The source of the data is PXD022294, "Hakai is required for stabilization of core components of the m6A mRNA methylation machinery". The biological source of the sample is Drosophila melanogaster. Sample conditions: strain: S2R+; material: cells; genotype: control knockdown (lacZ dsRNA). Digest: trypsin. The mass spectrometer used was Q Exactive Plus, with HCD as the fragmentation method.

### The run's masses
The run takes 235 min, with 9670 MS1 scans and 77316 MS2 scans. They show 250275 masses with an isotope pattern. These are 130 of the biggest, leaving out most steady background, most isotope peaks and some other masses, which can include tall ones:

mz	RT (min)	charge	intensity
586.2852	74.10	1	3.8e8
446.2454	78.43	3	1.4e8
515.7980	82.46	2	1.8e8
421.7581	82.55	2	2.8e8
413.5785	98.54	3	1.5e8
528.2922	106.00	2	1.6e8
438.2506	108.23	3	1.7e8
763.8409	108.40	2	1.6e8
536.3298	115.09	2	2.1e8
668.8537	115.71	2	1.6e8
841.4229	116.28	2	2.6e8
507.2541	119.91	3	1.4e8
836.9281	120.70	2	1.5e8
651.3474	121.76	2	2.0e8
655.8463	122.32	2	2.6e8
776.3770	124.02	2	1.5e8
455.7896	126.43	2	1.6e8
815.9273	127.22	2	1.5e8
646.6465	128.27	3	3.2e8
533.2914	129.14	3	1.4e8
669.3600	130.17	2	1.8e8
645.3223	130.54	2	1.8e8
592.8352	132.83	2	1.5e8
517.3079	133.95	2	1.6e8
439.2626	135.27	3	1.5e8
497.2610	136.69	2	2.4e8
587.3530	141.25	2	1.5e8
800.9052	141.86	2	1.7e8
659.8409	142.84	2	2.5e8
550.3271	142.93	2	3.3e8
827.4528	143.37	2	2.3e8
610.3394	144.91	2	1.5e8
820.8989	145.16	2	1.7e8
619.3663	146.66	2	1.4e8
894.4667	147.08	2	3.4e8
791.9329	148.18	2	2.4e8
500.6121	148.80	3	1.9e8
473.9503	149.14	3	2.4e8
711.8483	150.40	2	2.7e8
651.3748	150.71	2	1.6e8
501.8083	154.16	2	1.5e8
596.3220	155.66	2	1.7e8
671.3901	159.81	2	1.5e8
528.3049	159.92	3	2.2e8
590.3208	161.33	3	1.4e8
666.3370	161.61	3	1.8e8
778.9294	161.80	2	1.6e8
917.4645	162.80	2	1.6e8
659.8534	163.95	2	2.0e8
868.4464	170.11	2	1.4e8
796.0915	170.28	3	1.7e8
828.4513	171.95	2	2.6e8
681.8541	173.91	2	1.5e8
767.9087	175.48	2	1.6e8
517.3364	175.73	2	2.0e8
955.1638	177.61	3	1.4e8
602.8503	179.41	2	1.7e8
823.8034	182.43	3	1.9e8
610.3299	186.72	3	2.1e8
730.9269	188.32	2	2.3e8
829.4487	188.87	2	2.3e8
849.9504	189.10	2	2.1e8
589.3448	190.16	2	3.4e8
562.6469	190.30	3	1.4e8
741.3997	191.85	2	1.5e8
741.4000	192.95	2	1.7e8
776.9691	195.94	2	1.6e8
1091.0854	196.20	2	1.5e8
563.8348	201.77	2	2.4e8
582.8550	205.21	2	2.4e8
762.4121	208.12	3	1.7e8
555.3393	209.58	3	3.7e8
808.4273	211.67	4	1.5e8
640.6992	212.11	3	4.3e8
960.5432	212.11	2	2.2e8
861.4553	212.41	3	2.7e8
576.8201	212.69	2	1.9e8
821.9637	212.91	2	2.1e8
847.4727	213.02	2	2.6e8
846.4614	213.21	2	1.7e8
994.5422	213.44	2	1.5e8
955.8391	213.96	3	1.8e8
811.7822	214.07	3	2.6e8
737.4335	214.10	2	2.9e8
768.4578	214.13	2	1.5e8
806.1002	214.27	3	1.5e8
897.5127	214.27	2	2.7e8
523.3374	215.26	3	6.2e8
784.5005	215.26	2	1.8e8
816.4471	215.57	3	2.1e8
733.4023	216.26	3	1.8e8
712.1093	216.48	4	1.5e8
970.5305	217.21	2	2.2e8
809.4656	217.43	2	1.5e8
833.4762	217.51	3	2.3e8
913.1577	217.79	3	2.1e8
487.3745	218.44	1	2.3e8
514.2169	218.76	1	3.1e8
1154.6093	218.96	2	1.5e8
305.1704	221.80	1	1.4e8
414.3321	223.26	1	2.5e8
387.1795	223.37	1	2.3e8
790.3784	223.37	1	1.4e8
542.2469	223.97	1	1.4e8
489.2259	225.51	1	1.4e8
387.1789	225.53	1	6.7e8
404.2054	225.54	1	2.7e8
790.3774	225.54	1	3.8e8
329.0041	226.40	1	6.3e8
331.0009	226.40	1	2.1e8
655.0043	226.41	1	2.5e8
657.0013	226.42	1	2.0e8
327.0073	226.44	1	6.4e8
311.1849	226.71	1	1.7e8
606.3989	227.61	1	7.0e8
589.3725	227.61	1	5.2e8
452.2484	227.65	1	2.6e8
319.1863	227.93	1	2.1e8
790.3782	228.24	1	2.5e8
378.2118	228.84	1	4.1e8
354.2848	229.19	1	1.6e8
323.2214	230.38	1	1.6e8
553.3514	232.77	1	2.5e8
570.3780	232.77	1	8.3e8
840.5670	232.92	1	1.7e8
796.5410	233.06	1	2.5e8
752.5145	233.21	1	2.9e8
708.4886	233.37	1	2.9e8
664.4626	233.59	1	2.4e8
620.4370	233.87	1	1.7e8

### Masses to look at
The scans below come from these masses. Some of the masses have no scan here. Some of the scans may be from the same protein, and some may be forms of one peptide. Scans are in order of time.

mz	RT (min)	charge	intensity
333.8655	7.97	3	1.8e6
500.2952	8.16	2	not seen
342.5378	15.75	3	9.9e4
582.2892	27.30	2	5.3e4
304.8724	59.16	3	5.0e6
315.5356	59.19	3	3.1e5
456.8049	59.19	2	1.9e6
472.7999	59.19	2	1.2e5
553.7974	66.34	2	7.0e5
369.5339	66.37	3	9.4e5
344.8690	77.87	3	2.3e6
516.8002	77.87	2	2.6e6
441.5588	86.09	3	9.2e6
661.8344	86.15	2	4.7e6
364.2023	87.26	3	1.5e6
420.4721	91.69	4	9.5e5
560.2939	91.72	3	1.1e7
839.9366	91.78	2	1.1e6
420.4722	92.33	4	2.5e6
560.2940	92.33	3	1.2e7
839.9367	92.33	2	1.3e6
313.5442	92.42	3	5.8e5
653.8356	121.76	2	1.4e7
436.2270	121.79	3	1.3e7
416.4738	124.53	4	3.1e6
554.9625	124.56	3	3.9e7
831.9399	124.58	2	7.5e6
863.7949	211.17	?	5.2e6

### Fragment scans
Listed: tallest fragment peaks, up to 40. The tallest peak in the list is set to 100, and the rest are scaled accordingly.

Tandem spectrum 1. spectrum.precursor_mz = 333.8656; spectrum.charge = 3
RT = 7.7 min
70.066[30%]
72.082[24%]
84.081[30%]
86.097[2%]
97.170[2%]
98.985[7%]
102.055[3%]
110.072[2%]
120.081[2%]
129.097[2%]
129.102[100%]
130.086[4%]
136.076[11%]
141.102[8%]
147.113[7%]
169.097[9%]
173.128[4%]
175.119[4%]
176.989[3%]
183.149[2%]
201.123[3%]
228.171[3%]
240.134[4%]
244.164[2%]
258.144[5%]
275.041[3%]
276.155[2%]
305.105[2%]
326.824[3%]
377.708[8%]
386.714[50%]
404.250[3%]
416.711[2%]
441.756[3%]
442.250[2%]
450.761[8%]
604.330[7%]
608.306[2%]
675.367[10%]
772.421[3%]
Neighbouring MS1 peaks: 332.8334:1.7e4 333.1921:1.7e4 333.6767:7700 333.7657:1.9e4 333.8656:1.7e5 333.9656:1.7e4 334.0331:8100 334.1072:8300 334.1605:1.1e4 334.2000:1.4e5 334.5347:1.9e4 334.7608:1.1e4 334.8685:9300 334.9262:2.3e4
Candidate: VKPAAEKEK
Probability correct: 0.99
Fragment annotation:
70.07: imm P
72.08: imm V
84.08: imm K-NH3
102.06: imm E
129.10: y1-H2O
130.09: y1-NH3
141.10: int. PA-CO
147.11: y1
169.10: int. PA
228.17: b2
240.13: int. PAA
258.14: y2-H2O
276.16: y2
377.71: y7-H2O^2
386.71: y7^2
404.25: y3
441.76: y8-H2O^2
442.25: y8-NH3^2
450.76: y8^2
604.33: y5
675.37: y6
772.42: y7

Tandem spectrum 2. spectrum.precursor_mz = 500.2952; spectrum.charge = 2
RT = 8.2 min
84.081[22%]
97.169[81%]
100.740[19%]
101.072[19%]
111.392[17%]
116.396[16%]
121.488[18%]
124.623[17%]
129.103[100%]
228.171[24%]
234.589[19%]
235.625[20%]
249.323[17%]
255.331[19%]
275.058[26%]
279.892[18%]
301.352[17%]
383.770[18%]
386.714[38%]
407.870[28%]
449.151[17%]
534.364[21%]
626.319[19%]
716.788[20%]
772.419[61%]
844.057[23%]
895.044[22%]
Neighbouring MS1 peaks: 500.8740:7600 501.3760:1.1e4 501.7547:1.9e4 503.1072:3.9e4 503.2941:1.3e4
The same neutral mass as scan 1, in a different charge state and at about the same time. Shared peaks include that scan's b2, y7 and y7^2.
Candidate: VKPAAEKEK
Probability correct: 0.60
Fragment annotation:
84.08: imm K-NH3
129.10: y1-H2O
228.17: b2
386.71: y7^2
772.42: y7

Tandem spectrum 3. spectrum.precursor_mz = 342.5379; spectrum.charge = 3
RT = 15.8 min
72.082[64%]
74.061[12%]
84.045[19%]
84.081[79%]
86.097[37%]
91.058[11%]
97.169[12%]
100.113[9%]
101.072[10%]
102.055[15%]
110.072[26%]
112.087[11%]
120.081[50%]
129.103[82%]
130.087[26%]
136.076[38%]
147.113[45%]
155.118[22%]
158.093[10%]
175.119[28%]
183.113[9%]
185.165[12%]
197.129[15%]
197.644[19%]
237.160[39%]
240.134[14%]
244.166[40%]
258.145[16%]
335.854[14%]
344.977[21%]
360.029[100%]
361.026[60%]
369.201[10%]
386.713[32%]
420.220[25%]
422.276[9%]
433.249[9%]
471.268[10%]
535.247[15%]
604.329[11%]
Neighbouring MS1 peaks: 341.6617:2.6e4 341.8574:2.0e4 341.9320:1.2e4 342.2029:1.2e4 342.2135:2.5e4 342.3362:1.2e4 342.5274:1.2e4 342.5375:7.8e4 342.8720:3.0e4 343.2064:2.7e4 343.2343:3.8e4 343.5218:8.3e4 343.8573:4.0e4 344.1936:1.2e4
Candidate: (+26.02)-VKPAAEKEK
Probability correct: 0.25
Fragment annotation:
72.08: imm V
74.06: y1^2
84.05: imm E-H2O
84.08: imm K-NH3
102.06: imm E
129.10: y1-H2O
130.09: y1-NH3
147.11: y1
237.16: b2-NH3
240.13: int. PAA
258.15: y2-H2O
386.71: y7^2
422.28: b4
604.33: y5

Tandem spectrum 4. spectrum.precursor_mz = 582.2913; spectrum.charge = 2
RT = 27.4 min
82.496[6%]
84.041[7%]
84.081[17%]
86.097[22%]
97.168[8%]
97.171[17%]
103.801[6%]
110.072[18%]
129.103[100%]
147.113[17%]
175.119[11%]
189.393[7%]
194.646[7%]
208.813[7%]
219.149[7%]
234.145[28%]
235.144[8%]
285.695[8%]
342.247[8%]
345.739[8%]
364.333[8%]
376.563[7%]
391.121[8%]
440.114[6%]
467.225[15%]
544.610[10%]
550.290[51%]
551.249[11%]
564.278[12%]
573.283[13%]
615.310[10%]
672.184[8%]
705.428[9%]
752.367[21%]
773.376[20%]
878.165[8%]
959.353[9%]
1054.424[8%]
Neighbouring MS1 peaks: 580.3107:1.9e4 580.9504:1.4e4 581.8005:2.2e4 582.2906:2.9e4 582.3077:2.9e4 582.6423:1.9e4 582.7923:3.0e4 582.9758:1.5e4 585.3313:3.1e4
Candidate: no confident match

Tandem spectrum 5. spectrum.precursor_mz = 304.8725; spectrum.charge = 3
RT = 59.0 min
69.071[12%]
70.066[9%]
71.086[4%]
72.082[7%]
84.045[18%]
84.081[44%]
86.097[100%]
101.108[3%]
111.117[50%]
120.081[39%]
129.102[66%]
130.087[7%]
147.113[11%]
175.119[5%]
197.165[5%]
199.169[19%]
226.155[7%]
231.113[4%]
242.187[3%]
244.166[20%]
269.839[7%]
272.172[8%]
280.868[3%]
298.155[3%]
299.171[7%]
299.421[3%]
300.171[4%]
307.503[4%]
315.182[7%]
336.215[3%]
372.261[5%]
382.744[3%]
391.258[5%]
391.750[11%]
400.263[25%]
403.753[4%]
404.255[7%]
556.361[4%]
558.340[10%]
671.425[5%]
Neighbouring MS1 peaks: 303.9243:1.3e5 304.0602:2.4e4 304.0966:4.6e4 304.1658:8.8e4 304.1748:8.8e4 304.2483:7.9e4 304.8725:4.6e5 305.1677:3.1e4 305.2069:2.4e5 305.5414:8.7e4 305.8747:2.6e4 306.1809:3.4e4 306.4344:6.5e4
Candidate: IKIWKPK
Probability correct: 0.99
Fragment annotation:
70.07: imm P
84.08: imm K-NH3
86.10: imm L/I
101.11: imm K
129.10: y1-H2O
130.09: y1-NH3
147.11: y1
226.16: y2-H2O
242.19: b2
244.17: y2
336.22: y5^2
372.26: y3
391.75: y6-NH3^2
400.26: y6^2
556.36: int. KIWK
558.34: y4
671.43: y5

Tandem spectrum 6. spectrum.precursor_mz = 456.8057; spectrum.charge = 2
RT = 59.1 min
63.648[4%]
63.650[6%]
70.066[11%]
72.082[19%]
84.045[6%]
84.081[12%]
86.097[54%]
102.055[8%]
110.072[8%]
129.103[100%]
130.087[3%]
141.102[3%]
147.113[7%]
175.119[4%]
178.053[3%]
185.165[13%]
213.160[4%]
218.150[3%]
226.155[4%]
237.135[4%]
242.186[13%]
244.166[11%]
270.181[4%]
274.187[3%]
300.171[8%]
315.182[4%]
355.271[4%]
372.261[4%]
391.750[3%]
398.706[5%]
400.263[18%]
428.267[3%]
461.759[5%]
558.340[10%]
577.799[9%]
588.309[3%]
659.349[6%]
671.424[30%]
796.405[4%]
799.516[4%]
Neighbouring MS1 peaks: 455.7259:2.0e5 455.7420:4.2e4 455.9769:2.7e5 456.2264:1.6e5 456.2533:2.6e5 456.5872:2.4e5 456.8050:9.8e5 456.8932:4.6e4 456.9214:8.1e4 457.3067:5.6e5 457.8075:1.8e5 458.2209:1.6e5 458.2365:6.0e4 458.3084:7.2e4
Same neutral mass as scan 5, in a different charge state and at about the same time. Shared peaks include that scan's b2, y1, y2, y3, y4, y5 and y6^2.
Candidate: IKIWKPK
Probability correct: 0.99
Fragment annotation:
70.07: imm P
84.08: imm K-NH3
86.10: imm L/I
129.10: y1-H2O
130.09: y1-NH3
147.11: y1
226.16: y2-H2O
242.19: b2
244.17: y2
300.17: int. IW
315.18: int. WK
355.27: b3
372.26: y3
391.75: y6-NH3^2
400.26: y6^2
428.27: int. KIW
558.34: y4
671.42: y5
799.52: y6

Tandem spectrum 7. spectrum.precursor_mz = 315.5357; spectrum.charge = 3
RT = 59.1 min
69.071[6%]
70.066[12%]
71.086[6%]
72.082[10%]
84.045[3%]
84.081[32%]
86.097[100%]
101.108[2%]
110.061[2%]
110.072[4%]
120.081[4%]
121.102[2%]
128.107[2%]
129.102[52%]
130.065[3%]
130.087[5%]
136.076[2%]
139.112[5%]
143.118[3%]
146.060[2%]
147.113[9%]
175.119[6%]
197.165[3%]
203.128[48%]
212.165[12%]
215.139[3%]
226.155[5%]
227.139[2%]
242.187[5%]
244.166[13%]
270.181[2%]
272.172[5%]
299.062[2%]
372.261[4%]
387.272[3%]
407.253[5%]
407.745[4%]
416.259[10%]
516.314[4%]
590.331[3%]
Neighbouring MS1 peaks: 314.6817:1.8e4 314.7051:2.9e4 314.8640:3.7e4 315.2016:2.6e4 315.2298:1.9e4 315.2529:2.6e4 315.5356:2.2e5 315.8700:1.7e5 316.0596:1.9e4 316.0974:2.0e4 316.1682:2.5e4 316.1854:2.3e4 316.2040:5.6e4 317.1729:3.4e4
Relative to scan 6, the neutral mass is about 31.99 Da heavier. The peaks in common include scan 6's b2, y1, y2 and y3. Moved by the same mass, divided by the ion's charge: scan 6's y4 to 590.33, y6^2 to 416.26.
Candidate: IKIW(+31.99)KPK
Probability correct: 0.90
Fragment annotation:
70.07: imm P
84.08: imm K-NH3
86.10: imm L/I
101.11: imm K
129.10: y1-H2O
130.09: y1-NH3
147.11: y1
226.16: y2-H2O
227.14: y2-NH3
242.19: b2
244.17: y2
372.26: y3
407.75: y6-NH3^2
416.26: y6^2
590.33: y4

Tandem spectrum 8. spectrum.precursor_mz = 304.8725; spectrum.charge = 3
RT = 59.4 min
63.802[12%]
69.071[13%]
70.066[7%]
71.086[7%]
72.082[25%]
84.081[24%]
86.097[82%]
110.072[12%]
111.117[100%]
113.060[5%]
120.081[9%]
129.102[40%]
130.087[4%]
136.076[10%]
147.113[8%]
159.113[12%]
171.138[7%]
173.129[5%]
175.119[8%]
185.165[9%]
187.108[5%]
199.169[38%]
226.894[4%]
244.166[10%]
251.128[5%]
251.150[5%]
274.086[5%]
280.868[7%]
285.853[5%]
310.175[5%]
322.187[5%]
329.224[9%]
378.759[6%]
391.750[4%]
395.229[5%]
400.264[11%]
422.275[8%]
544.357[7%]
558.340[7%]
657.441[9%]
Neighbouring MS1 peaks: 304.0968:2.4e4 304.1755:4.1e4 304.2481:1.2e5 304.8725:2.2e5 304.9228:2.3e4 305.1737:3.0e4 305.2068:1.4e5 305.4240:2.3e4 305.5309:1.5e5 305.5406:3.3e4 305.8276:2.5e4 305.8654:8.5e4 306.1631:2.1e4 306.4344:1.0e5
The same precursor as scan 5 and at about the same time. The peaks in common include scan 5's y1, y2, y4 and y6^2.
Candidate: IKIWKPK
Probability correct: 0.95
Fragment annotation:
70.07: imm P
84.08: imm K-NH3
86.10: imm L/I
129.10: y1-H2O
130.09: y1-NH3
147.11: y1
244.17: y2
391.75: y6-NH3^2
400.26: y6^2
558.34: y4

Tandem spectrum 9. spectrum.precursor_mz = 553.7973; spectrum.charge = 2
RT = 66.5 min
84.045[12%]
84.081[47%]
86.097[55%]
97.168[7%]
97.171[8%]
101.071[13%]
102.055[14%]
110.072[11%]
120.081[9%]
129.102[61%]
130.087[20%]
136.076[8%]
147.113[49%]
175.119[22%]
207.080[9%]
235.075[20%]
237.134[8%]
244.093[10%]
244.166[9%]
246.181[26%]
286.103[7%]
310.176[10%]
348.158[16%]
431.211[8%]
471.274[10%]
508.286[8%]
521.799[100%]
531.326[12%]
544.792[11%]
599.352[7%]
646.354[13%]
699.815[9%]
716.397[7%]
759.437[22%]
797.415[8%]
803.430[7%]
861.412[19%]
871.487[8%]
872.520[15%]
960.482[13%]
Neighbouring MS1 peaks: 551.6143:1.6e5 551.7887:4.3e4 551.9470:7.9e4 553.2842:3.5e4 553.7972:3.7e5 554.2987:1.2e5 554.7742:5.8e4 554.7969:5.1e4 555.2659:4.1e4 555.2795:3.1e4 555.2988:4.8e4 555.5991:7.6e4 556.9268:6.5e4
Candidate: M(+15.99)SLLDREVK
Probability correct: 0.99
Fragment annotation:
84.05: imm E-H2O
84.08: imm K-NH3
86.10: imm L/I
102.06: imm E
129.10: y1-H2O
130.09: y1-NH3
147.11: y1
207.08: a2
235.08: b2
246.18: y2
348.16: b3
431.21: b7^2
471.27: y8-H2O^2
521.80: precursor-CH4SO^2
531.33: y4
544.79: precursor-H2O^2
646.35: y5
759.44: y6
797.42: b7-CH4SO
861.41: b7
872.52: y7
960.48: b8

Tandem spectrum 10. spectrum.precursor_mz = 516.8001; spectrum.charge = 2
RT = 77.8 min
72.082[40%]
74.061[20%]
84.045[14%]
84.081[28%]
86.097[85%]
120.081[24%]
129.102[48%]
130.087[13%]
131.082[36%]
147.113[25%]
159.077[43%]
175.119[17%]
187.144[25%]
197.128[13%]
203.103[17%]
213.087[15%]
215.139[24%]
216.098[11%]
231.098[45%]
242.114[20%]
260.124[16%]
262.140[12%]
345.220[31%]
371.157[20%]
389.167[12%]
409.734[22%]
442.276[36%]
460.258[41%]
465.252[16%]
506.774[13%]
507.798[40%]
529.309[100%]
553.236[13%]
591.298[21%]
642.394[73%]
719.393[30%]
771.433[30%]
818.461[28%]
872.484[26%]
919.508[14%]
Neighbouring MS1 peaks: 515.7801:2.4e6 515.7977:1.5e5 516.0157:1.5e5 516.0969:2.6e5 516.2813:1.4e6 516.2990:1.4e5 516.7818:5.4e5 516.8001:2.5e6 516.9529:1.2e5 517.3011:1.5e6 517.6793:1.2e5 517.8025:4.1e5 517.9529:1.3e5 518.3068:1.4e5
Candidate: LTVKDITDK
Probability correct: 0.99
Fragment annotation:
72.08: imm V
74.06: imm T
84.08: imm K-NH3
86.10: imm L/I
129.10: y1-H2O
130.09: y1-NH3
147.11: y1
187.14: a2
197.13: b2-H2O
215.14: b2
262.14: y2
409.73: y7^2
460.26: y8^2
507.80: precursor-H2O^2
591.30: y5
719.39: y6
818.46: y7
919.51: y8
Likely co-fragmented peptide: SATELSGPLR/2 at m/z 515.78, with b2 159.08, y1 175.12, b3 260.12, b4 389.17, y4 442.28, y5 529.31, y6 642.39, y7 771.43, y8 872.48

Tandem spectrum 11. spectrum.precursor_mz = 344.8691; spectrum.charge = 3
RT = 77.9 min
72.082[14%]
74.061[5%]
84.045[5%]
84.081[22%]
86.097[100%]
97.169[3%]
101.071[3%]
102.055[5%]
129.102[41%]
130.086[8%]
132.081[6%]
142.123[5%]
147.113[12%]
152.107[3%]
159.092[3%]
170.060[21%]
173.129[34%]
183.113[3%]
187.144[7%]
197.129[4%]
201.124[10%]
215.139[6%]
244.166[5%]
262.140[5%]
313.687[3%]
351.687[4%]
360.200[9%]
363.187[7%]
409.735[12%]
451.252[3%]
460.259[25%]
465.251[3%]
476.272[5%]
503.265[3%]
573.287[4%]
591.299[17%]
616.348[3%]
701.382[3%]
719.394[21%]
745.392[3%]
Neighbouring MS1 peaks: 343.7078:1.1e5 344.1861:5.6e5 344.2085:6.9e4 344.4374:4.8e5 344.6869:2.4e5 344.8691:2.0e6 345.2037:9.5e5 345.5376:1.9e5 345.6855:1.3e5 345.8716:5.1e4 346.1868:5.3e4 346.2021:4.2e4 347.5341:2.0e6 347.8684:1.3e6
Same neutral mass as scan 10, at another charge and at about the same time. The peaks in common include that scan's b2, y1, y2, y5, y6, y7^2 and y8^2.
Candidate: LTVKDITDK
Probability correct: 0.99
Fragment annotation:
72.08: imm V
74.06: y1^2
84.08: imm K-NH3
86.10: imm L/I
129.10: y1-H2O
130.09: y1-NH3
147.11: y1
173.13: int. TV-CO
183.11: int. TV-H2O
187.14: a2
197.13: b2-H2O
201.12: int. TV
215.14: b2
262.14: y2
351.69: y6-NH3^2
360.20: y6^2
363.19: y3
409.74: y7^2
451.25: y8-H2O^2
460.26: y8^2
476.27: y4
573.29: y5-H2O
591.30: y5
701.38: y6-H2O
719.39: y6

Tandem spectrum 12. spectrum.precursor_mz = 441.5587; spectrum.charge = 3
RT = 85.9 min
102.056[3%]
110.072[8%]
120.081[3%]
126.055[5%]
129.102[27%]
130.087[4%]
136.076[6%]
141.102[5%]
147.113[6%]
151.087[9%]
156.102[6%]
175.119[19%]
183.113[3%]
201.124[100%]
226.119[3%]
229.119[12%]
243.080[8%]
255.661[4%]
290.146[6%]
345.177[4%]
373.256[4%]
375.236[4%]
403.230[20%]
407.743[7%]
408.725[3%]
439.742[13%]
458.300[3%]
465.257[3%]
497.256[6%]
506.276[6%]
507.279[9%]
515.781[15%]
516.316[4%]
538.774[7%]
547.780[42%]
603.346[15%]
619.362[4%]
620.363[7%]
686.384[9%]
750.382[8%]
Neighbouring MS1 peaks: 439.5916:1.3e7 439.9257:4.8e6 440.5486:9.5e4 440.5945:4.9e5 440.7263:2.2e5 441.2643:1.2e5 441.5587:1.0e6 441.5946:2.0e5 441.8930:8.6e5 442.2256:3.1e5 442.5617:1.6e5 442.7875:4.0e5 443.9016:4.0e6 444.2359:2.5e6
Candidate: DITDKM(+15.99)SLLDR
Probability correct: 0.99
Fragment annotation:
175.12: y1
201.12: a2
229.12: b2
290.15: y2
345.18: int. TDK
403.23: y3
407.74: y7-CH4SO^2
439.74: y7^2
465.26: y8-CH4SO^2
497.26: y8^2
515.78: y9-CH4SO^2
516.32: y4
538.77: y9-H2O^2
547.78: y9^2
603.35: y5
686.38: y6-CH4SO
750.38: y6

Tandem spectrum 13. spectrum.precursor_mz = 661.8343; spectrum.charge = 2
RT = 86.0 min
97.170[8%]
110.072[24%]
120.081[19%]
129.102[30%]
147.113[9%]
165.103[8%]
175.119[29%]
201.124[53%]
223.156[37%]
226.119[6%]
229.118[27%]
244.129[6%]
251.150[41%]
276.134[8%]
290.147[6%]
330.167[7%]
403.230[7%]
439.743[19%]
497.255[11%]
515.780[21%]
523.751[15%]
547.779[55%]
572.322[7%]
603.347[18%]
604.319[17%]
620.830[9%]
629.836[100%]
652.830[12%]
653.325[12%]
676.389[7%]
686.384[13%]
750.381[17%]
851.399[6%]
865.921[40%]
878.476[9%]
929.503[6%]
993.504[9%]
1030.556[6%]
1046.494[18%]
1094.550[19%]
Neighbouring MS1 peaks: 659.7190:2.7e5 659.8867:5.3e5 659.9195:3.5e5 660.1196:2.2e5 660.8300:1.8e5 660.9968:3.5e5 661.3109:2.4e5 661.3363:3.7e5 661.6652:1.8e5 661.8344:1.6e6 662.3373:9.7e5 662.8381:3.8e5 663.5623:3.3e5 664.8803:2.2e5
Same neutral mass as scan 12, at another charge and at about the same time. Recurring here: that scan's y1, y2, y3, y5, y6, y7^2, y8^2 and y9^2.
Candidate: DITDKM(+15.99)SLLDR
Probability correct: 0.99
Fragment annotation:
175.12: y1
201.12: a2
229.12: b2
244.13: int. DK
290.15: y2
330.17: b3
403.23: y3
439.74: y7^2
497.26: y8^2
515.78: y9-CH4SO^2
547.78: y9^2
572.32: y10-CH4SO^2
603.35: y5
604.32: y10^2
629.84: precursor-CH4SO^2
652.83: precursor-H2O^2
653.33: precursor-NH3^2
686.38: y6-CH4SO
750.38: y6
878.48: y7
929.50: y8-CH4SO
993.50: y8
1030.56: y9-CH4SO
1094.55: y9

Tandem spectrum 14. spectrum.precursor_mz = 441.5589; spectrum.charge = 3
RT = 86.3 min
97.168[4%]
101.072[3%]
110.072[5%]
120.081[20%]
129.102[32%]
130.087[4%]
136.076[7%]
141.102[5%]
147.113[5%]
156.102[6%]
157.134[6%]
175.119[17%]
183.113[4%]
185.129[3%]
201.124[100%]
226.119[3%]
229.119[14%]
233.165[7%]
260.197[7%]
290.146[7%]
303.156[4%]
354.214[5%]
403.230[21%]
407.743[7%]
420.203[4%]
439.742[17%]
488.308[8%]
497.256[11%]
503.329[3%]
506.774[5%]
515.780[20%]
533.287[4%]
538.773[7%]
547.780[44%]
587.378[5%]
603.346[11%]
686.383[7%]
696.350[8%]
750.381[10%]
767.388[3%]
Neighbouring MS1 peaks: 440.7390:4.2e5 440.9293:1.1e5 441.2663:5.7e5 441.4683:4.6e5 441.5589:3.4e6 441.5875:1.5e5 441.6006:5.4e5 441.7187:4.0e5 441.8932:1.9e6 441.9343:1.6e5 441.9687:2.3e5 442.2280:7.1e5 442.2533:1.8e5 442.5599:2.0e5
The same precursor as scan 12 and at about the same time. Recurring here: scan 12's y1, y2, y3, y5, y6, y7^2, y8^2 and y9^2.
Candidate: DITDKM(+15.99)SLLDR
Probability correct: 0.99
Fragment annotation:
175.12: y1
201.12: a2
229.12: b2
290.15: y2
403.23: y3
407.74: y7-CH4SO^2
439.74: y7^2
497.26: y8^2
515.78: y9-CH4SO^2
538.77: y9-H2O^2
547.78: y9^2
603.35: y5
686.38: y6-CH4SO
750.38: y6

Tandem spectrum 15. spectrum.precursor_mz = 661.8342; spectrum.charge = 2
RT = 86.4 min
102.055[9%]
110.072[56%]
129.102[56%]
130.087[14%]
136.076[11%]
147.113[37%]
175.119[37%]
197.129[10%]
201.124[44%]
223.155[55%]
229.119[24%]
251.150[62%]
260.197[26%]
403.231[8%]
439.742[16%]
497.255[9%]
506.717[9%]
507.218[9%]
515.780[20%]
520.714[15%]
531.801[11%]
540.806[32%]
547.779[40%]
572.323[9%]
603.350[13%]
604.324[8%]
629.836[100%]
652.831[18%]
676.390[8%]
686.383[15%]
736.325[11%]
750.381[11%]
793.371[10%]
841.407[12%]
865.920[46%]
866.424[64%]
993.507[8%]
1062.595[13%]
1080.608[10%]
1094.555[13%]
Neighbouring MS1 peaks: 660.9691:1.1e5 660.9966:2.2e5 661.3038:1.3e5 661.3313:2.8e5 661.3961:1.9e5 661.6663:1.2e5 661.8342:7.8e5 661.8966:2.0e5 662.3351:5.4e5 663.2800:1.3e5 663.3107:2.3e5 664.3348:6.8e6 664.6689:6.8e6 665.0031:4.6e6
Same precursor as scan 13 and at about the same time. Shared peaks include scan 13's y5, y6, y7^2, y8, y8^2, y9, y9^2 and y10^2.
Candidate: DITDKM(+15.99)SLLDR
Probability correct: 0.99
Fragment annotation:
175.12: y1
201.12: a2
229.12: b2
403.23: y3
439.74: y7^2
497.26: y8^2
515.78: y9-CH4SO^2
547.78: y9^2
572.32: y10-CH4SO^2
603.35: y5
604.32: y10^2
629.84: precursor-CH4SO^2
652.83: precursor-H2O^2
686.38: y6-CH4SO
750.38: y6
993.51: y8
1094.56: y9

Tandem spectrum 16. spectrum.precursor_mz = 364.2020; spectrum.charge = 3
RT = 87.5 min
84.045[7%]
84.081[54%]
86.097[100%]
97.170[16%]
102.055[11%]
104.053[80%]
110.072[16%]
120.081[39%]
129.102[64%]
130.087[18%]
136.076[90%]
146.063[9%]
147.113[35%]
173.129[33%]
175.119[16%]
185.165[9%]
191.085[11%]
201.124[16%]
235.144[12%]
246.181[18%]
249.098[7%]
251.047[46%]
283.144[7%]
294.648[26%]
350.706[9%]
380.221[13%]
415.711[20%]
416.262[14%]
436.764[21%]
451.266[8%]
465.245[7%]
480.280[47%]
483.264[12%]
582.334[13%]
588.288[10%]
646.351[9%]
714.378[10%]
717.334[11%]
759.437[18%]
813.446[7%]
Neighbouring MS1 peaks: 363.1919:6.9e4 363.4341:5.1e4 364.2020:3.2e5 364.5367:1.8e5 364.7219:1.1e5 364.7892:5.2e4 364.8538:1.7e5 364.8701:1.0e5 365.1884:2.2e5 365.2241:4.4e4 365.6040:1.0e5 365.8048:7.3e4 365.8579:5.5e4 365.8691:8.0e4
Compared with scan 9, this peptide measures about 16.00 Da lighter. Shared peaks include scan 9's y1, y2, y5 and y6.
Candidate: MSLLDREVK
Probability correct: 0.99
Fragment annotation:
84.05: imm E-H2O
84.08: imm K-NH3
86.10: imm L/I
102.06: imm E
104.05: imm M
129.10: y1-H2O
130.09: y1-NH3
147.11: y1
191.09: a2
246.18: y2
380.22: y6^2
436.76: y7^2
480.28: y8^2
646.35: y5
759.44: y6

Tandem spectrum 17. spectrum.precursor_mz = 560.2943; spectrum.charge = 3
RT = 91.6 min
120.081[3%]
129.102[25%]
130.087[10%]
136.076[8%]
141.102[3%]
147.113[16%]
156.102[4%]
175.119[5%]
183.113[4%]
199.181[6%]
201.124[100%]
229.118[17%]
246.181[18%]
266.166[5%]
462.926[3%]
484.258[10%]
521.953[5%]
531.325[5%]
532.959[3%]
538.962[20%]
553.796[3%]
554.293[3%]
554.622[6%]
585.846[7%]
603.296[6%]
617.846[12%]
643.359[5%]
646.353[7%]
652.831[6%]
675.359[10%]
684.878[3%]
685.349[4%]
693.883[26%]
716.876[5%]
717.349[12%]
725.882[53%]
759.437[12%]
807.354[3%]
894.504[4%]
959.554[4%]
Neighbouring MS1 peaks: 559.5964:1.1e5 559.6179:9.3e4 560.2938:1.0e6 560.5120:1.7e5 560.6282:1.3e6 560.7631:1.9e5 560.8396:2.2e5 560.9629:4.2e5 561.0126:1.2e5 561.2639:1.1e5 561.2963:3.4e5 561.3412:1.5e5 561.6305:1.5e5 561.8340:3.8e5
Against scan 14, the neutral mass is about 356.21 Da heavier. The peaks in common include scan 14's b2. Moved by the same mass, divided by the ion's charge: scan 14's y1 to 531.33 (y4 here), y2 to 646.35 (y5 here), y3 to 759.44 (y6 here), y5 to 959.55 (y8 here), y7^2 to 617.85 (y10^2 here).
Candidate: DITDKM(+15.99)SLLDREVK
Probability correct: 0.99
Fragment annotation:
129.10: y1-H2O
130.09: y1-NH3
147.11: y1
201.12: a2
229.12: b2
246.18: y2
266.17: y4^2
484.26: y12^3
521.95: y13^3
531.33: y4
538.96: precursor-CH4SO^3
553.80: y9^2
554.29: precursor-H2O^3
554.62: precursor-NH3^3
585.85: y10-CH4SO^2
617.85: y10^2
643.36: y11-CH4SO^2
646.35: y5
652.83: b11^2
675.36: y11^2
693.88: y12-CH4SO^2
716.88: y12-H2O^2
717.35: b12^2
725.88: y12^2
759.44: y6
807.35: b7
959.55: y8

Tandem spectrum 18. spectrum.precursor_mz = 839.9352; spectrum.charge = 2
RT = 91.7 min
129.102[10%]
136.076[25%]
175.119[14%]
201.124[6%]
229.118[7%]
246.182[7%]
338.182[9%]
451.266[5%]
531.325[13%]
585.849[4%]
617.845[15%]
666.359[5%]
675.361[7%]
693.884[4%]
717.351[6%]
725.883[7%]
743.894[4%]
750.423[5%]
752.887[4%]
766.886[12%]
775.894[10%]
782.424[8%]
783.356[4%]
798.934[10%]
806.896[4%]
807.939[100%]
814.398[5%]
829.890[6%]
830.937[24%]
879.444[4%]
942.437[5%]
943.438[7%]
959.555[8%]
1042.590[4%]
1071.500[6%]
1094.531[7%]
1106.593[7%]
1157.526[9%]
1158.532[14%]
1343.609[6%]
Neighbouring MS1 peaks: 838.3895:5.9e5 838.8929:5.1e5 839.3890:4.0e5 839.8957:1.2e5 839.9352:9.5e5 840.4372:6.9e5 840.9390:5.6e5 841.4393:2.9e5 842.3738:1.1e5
Same neutral mass as scan 17, at another charge and at about the same time. The peaks in common include scan 17's b2, b12^2, y2, y4, y8, y10^2, y11^2 and y12^2.
Candidate: DITDKM(+15.99)SLLDREVK
Probability correct: 0.99
Fragment annotation:
129.10: y1-H2O
201.12: a2
229.12: b2
246.18: y2
531.33: y4
585.85: y10-CH4SO^2
617.85: y10^2
666.36: y11-H2O^2
675.36: y11^2
693.88: y12-CH4SO^2
717.35: b12^2
725.88: y12^2
750.42: y13-CH4SO^2
766.89: b13^2
782.42: y13^2
807.94: precursor-CH4SO^2
830.94: precursor-H2O^2
959.56: y8
1042.59: y9-CH4SO
1106.59: y9

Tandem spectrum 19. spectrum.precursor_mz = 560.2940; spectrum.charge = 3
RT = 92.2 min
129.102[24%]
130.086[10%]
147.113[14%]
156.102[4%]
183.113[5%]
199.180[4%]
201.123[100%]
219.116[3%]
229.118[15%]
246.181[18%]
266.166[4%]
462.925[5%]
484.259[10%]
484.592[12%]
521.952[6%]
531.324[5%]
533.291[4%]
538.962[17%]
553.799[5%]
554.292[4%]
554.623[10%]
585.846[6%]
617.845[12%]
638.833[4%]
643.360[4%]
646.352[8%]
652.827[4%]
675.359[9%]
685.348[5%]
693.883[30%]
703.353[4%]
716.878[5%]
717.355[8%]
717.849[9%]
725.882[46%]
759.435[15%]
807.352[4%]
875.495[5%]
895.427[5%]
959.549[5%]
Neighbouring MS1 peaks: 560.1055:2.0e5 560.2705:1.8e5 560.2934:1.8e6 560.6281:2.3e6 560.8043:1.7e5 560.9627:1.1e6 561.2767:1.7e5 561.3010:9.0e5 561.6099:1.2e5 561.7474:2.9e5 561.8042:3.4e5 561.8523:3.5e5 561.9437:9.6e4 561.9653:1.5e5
Same precursor as scan 17. Recurring here: scan 17's y6, y8, y9^2, y10^2, y11^2, y12^2, y12^3 and y13^3.
Candidate: DITDKM(+15.99)SLLDREVK
Probability correct: 0.99
Fragment annotation:
129.10: y1-H2O
130.09: y1-NH3
147.11: y1
201.12: a2
229.12: b2
246.18: y2
266.17: y4^2
484.26: y12^3
484.59: y12^3+i
521.95: y13^3
531.32: y4
538.96: precursor-CH4SO^3
553.80: y9^2
554.29: precursor-H2O^3
554.62: precursor-NH3^3
585.85: y10-CH4SO^2
617.85: y10^2
643.36: y11-CH4SO^2
646.35: y5
652.83: b11^2
675.36: y11^2
693.88: y12-CH4SO^2
716.88: y12-H2O^2
717.36: b12^2
725.88: y12^2
759.44: y6
807.35: b7
959.55: y8

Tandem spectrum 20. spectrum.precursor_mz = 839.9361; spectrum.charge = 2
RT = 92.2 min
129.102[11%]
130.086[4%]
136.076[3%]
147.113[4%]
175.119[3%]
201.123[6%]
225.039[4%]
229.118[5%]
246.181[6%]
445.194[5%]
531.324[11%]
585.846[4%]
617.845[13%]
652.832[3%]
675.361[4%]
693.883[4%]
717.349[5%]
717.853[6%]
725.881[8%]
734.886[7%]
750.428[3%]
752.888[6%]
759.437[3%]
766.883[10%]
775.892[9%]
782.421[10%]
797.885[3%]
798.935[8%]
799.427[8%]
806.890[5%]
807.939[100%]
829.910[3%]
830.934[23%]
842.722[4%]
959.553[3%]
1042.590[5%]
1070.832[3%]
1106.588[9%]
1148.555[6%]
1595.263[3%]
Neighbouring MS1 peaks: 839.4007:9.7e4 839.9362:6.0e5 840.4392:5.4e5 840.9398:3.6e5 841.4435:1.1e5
Same precursor as scan 18. Shared peaks include that scan's y2, y4, y8, y9, y10^2, y11^2, y12^2 and y13^2.
Candidate: DITDKM(+15.99)SLLDREVK
Probability correct: 0.99
Fragment annotation:
129.10: y1-H2O
130.09: y1-NH3
147.11: y1
201.12: a2
229.12: b2
246.18: y2
445.19: b4
531.32: y4
585.85: y10-CH4SO^2
617.85: y10^2
652.83: b11^2
675.36: y11^2
693.88: y12-CH4SO^2
717.35: b12^2
717.85: b12^2+i
725.88: y12^2
750.43: y13-CH4SO^2
759.44: y6
766.88: b13^2
782.42: y13^2
807.94: precursor-CH4SO^2
830.93: precursor-H2O^2
959.55: y8
1042.59: y9-CH4SO
1106.59: y9
1148.56: b10

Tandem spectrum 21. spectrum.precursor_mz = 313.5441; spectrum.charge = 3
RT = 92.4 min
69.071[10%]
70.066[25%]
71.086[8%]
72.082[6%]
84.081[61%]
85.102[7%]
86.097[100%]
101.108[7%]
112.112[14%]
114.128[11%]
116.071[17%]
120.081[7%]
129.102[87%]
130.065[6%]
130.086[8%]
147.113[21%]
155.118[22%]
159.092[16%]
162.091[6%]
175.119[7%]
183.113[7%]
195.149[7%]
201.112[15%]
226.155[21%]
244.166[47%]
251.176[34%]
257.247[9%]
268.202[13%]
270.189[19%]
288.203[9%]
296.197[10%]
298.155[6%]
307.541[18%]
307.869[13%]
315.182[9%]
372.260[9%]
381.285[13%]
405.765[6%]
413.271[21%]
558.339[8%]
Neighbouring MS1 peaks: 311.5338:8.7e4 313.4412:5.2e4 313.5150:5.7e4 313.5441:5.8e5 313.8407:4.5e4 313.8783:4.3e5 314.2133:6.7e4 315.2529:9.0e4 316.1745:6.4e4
Compared with scan 6, this peptide measures about 26.01 Da heavier. Shared peaks include scan 6's y1, y2, y3 and y4. Shifted by that mass: that scan's b2 to 268.20, b3 to 381.29.
Candidate: (+26.02)-IKIWKPK
Probability correct: 0.70
Fragment annotation:
70.07: imm P
84.08: imm K-NH3
86.10: imm L/I
101.11: imm K
112.11: a1
129.10: y1-H2O
130.09: y1-NH3
147.11: y1
159.09: imm W
226.16: y2-H2O
244.17: y2
251.18: b2-NH3
268.20: b2
307.54: precursor-H2O^3
307.87: precursor-NH3^3
315.18: int. WK
372.26: y3
381.29: b3
558.34: y4

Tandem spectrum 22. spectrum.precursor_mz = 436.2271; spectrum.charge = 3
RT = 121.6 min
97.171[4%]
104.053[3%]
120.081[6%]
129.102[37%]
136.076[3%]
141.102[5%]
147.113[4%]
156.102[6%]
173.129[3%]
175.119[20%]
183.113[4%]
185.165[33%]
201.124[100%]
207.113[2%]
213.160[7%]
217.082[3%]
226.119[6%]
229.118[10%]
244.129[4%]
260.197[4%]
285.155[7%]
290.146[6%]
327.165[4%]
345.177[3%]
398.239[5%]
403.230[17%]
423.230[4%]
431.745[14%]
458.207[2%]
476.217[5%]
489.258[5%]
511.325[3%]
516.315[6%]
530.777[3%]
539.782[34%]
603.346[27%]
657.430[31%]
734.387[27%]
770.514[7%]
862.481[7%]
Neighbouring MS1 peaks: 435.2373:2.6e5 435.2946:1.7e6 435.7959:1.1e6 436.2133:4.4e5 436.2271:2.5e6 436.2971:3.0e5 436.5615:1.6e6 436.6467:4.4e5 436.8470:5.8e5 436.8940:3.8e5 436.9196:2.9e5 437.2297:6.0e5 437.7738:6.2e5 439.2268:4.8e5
Against scan 15, the neutral mass is about 15.99 Da lighter. Shared peaks include that scan's b2, y1, y3 and y5. Shifted by that mass, divided by the ion's charge: scan 15's y6 to 734.39, y7^2 to 431.75, y8^2 to 489.26, y9^2 to 539.78.
Candidate: DITDKMSLLDR
Probability correct: 0.99
Fragment annotation:
104.05: imm M
175.12: y1
201.12: a2
217.08: int. TD
229.12: b2
244.13: int. DK
290.15: y2
327.17: int. TDK-H2O
345.18: int. TDK
403.23: y3
423.23: y7-NH3^2
431.75: y7^2
476.22: int. TDKM
489.26: y8^2
516.32: y4
530.78: y9-H2O^2
539.78: y9^2
603.35: y5
734.39: y6
862.48: y7

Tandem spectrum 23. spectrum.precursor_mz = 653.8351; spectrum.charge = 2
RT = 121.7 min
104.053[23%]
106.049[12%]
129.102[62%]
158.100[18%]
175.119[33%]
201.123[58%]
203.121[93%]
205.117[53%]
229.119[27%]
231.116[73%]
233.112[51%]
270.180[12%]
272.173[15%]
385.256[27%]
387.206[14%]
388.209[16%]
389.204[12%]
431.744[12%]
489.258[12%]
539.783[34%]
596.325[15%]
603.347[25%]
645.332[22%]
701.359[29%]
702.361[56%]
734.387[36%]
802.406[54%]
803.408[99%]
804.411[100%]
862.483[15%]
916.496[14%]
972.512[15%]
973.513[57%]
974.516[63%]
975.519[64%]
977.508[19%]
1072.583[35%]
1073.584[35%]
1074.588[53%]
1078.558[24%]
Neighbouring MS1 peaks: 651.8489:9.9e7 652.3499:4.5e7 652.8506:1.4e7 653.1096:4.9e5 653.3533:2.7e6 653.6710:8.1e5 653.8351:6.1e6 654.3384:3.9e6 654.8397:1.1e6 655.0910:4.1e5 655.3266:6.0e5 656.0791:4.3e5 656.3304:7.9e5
Same neutral mass as scan 22, in a different charge state and at about the same time. Recurring here: that scan's b2, y1, y5, y6, y7, y7^2, y8^2 and y9^2.
Candidate: DITDKMSLLDR
Probability correct: 0.99
Fragment annotation:
104.05: imm M
175.12: y1
201.12: a2
229.12: b2
431.74: y7^2
489.26: y8^2
539.78: y9^2
596.33: y10^2
603.35: y5
734.39: y6
862.48: y7
977.51: y8
1078.56: y9

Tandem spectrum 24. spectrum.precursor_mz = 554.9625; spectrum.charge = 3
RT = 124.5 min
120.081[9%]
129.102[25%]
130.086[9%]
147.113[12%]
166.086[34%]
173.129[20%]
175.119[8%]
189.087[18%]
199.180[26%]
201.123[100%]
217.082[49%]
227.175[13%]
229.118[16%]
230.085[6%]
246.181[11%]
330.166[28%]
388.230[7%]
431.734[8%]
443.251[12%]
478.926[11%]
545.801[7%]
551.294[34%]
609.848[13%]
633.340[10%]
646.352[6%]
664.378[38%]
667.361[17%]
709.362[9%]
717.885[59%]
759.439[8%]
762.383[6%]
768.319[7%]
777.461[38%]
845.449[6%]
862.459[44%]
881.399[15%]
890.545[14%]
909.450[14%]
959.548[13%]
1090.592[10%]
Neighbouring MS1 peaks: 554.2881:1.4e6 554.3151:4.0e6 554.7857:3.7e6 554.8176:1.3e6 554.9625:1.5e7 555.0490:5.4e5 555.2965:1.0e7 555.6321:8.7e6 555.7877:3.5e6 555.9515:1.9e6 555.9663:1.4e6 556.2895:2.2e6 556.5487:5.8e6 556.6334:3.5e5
Compared with scan 18, the neutral mass is about 15.99 Da lighter. Recurring here: that scan's b2, y2 and y8. Moved by the same mass, divided by the ion's charge: scan 18's y9 to 1090.59, y10^2 to 609.85, y11^2 to 667.36, y12^2 to 717.89.
Candidate: DITDKMSLLDREVK
Probability correct: 0.99
Fragment annotation:
129.10: y1-H2O
130.09: y1-NH3
147.11: y1
189.09: int. TD-CO
199.18: int. LL-CO
201.12: a2
217.08: int. TD
227.18: int. LL
229.12: b2
246.18: y2
330.17: b3
478.93: y12^3
545.80: y9^2
609.85: y10^2
646.35: y5
667.36: y11^2
717.89: y12^2
759.44: y6
959.55: y8
1090.59: y9

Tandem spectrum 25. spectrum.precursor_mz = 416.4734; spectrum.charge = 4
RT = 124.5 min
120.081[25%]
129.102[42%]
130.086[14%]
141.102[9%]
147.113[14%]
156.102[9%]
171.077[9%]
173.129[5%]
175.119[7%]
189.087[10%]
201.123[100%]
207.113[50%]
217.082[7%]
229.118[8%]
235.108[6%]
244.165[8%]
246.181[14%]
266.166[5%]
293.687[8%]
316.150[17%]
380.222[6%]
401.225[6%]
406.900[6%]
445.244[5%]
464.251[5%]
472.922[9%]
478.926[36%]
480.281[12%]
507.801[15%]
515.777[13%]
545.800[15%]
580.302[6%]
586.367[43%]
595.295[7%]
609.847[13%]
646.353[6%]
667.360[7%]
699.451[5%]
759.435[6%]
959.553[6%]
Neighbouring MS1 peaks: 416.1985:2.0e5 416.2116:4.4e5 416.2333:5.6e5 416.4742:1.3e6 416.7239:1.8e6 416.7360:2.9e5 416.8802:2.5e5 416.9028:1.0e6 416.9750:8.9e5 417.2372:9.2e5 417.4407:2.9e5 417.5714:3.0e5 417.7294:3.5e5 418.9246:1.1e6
The same neutral mass as scan 24, at another charge and at about the same time. The peaks in common include that scan's y2, y5, y6, y8, y9^2, y10^2, y11^2 and y12^3.
Candidate: DITDKMSLLDREVK
Probability correct: 0.99
Fragment annotation:
129.10: y1-H2O
130.09: y1-NH3
147.11: y1
189.09: int. TD-CO
201.12: a2
217.08: int. TD
229.12: b2
246.18: y2
266.17: y4^2
380.22: y6^2
406.90: y10^3
445.24: y11^3
478.93: y12^3
480.28: y8^2
545.80: y9^2
609.85: y10^2
646.35: y5
667.36: y11^2
759.44: y6
959.55: y8

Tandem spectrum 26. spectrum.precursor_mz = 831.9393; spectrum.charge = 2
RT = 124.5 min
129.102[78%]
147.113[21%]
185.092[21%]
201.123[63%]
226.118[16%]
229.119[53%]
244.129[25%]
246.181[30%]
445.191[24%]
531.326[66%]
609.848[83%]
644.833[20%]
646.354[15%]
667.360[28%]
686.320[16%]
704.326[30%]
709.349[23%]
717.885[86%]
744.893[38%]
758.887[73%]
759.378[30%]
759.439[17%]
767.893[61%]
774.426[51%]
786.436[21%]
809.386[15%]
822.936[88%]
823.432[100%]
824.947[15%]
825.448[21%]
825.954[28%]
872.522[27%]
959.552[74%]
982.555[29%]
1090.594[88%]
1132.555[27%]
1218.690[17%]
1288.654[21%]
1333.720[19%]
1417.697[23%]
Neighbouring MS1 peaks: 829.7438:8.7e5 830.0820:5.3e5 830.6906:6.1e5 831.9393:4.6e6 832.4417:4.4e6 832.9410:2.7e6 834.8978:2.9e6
The same neutral mass as scan 25, at another charge and at about the same time. Shared peaks include that scan's b2, y1, y2, y5, y6, y8, y10^2 and y11^2.
Candidate: DITDKMSLLDREVK
Probability correct: 0.99
Fragment annotation:
129.10: y1-H2O
147.11: y1
201.12: a2
229.12: b2
244.13: int. DK
246.18: y2
445.19: b4
531.33: y4
609.85: y10^2
644.83: b11^2
646.35: y5
667.36: y11^2
686.32: b6-H2O
704.33: b6
709.35: b12^2
717.89: y12^2
758.89: b13^2
759.44: y6
774.43: y13^2
822.94: precursor-H2O^2
823.43: precursor-NH3^2
872.52: y7
959.55: y8
1090.59: y9
1132.56: b10
1218.69: y10
1288.65: b11
1333.72: y11
1417.70: b12

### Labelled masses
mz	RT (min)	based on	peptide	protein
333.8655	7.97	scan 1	VKPAAEKEK	Grp170
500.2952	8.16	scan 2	VKPAAEKEK (uncertain)	Grp170, if the peptide is right
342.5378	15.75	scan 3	(+26.02)-VKPAAEKEK (only a guess)	Grp170, if the peptide is right
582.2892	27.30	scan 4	unknown	-
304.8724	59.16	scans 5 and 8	IKIWKPK	Grp170
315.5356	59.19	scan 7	IKIW(+31.99)KPK	Grp170
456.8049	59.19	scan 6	IKIWKPK	Grp170
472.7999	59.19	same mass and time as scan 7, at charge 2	IKIW(+31.99)KPK	Grp170
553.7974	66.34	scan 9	M(+15.99)SLLDREVK	Grp170
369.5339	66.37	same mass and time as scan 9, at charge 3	M(+15.99)SLLDREVK	Grp170
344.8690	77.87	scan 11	LTVKDITDK	Grp170
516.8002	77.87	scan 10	LTVKDITDK	Grp170
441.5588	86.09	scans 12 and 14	DITDKM(+15.99)SLLDR	Grp170
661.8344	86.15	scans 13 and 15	DITDKM(+15.99)SLLDR	Grp170
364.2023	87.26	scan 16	MSLLDREVK	Grp170
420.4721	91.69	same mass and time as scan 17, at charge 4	DITDKM(+15.99)SLLDREVK	Grp170
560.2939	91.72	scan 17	DITDKM(+15.99)SLLDREVK	Grp170
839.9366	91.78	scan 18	DITDKM(+15.99)SLLDREVK	Grp170
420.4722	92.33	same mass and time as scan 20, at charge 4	DITDKM(+15.99)SLLDREVK	Grp170
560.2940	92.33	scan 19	DITDKM(+15.99)SLLDREVK	Grp170
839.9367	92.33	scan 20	DITDKM(+15.99)SLLDREVK	Grp170
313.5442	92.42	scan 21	(+26.02)-IKIWKPK (uncertain)	Grp170, if the peptide is right
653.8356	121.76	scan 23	DITDKMSLLDR	Grp170
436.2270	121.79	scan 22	DITDKMSLLDR	Grp170
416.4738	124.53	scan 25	DITDKMSLLDREVK	Grp170
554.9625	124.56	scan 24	DITDKMSLLDREVK	Grp170
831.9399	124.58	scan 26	DITDKMSLLDREVK	Grp170
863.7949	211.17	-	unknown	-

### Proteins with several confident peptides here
- Scans 1, 5, 6, 7, 8, 9, 10, 11, 12, 13, 14, 15, 16, 17, 18, 19, 20, 22, 23, 24, 25 and 26: 6 peptides of Hypoxia up-regulated protein 1 (Grp170, O46067). These scans cover residues 828-845 and 851-866 of its 923 residues. Scans 2, 3 and 21 may belong here too.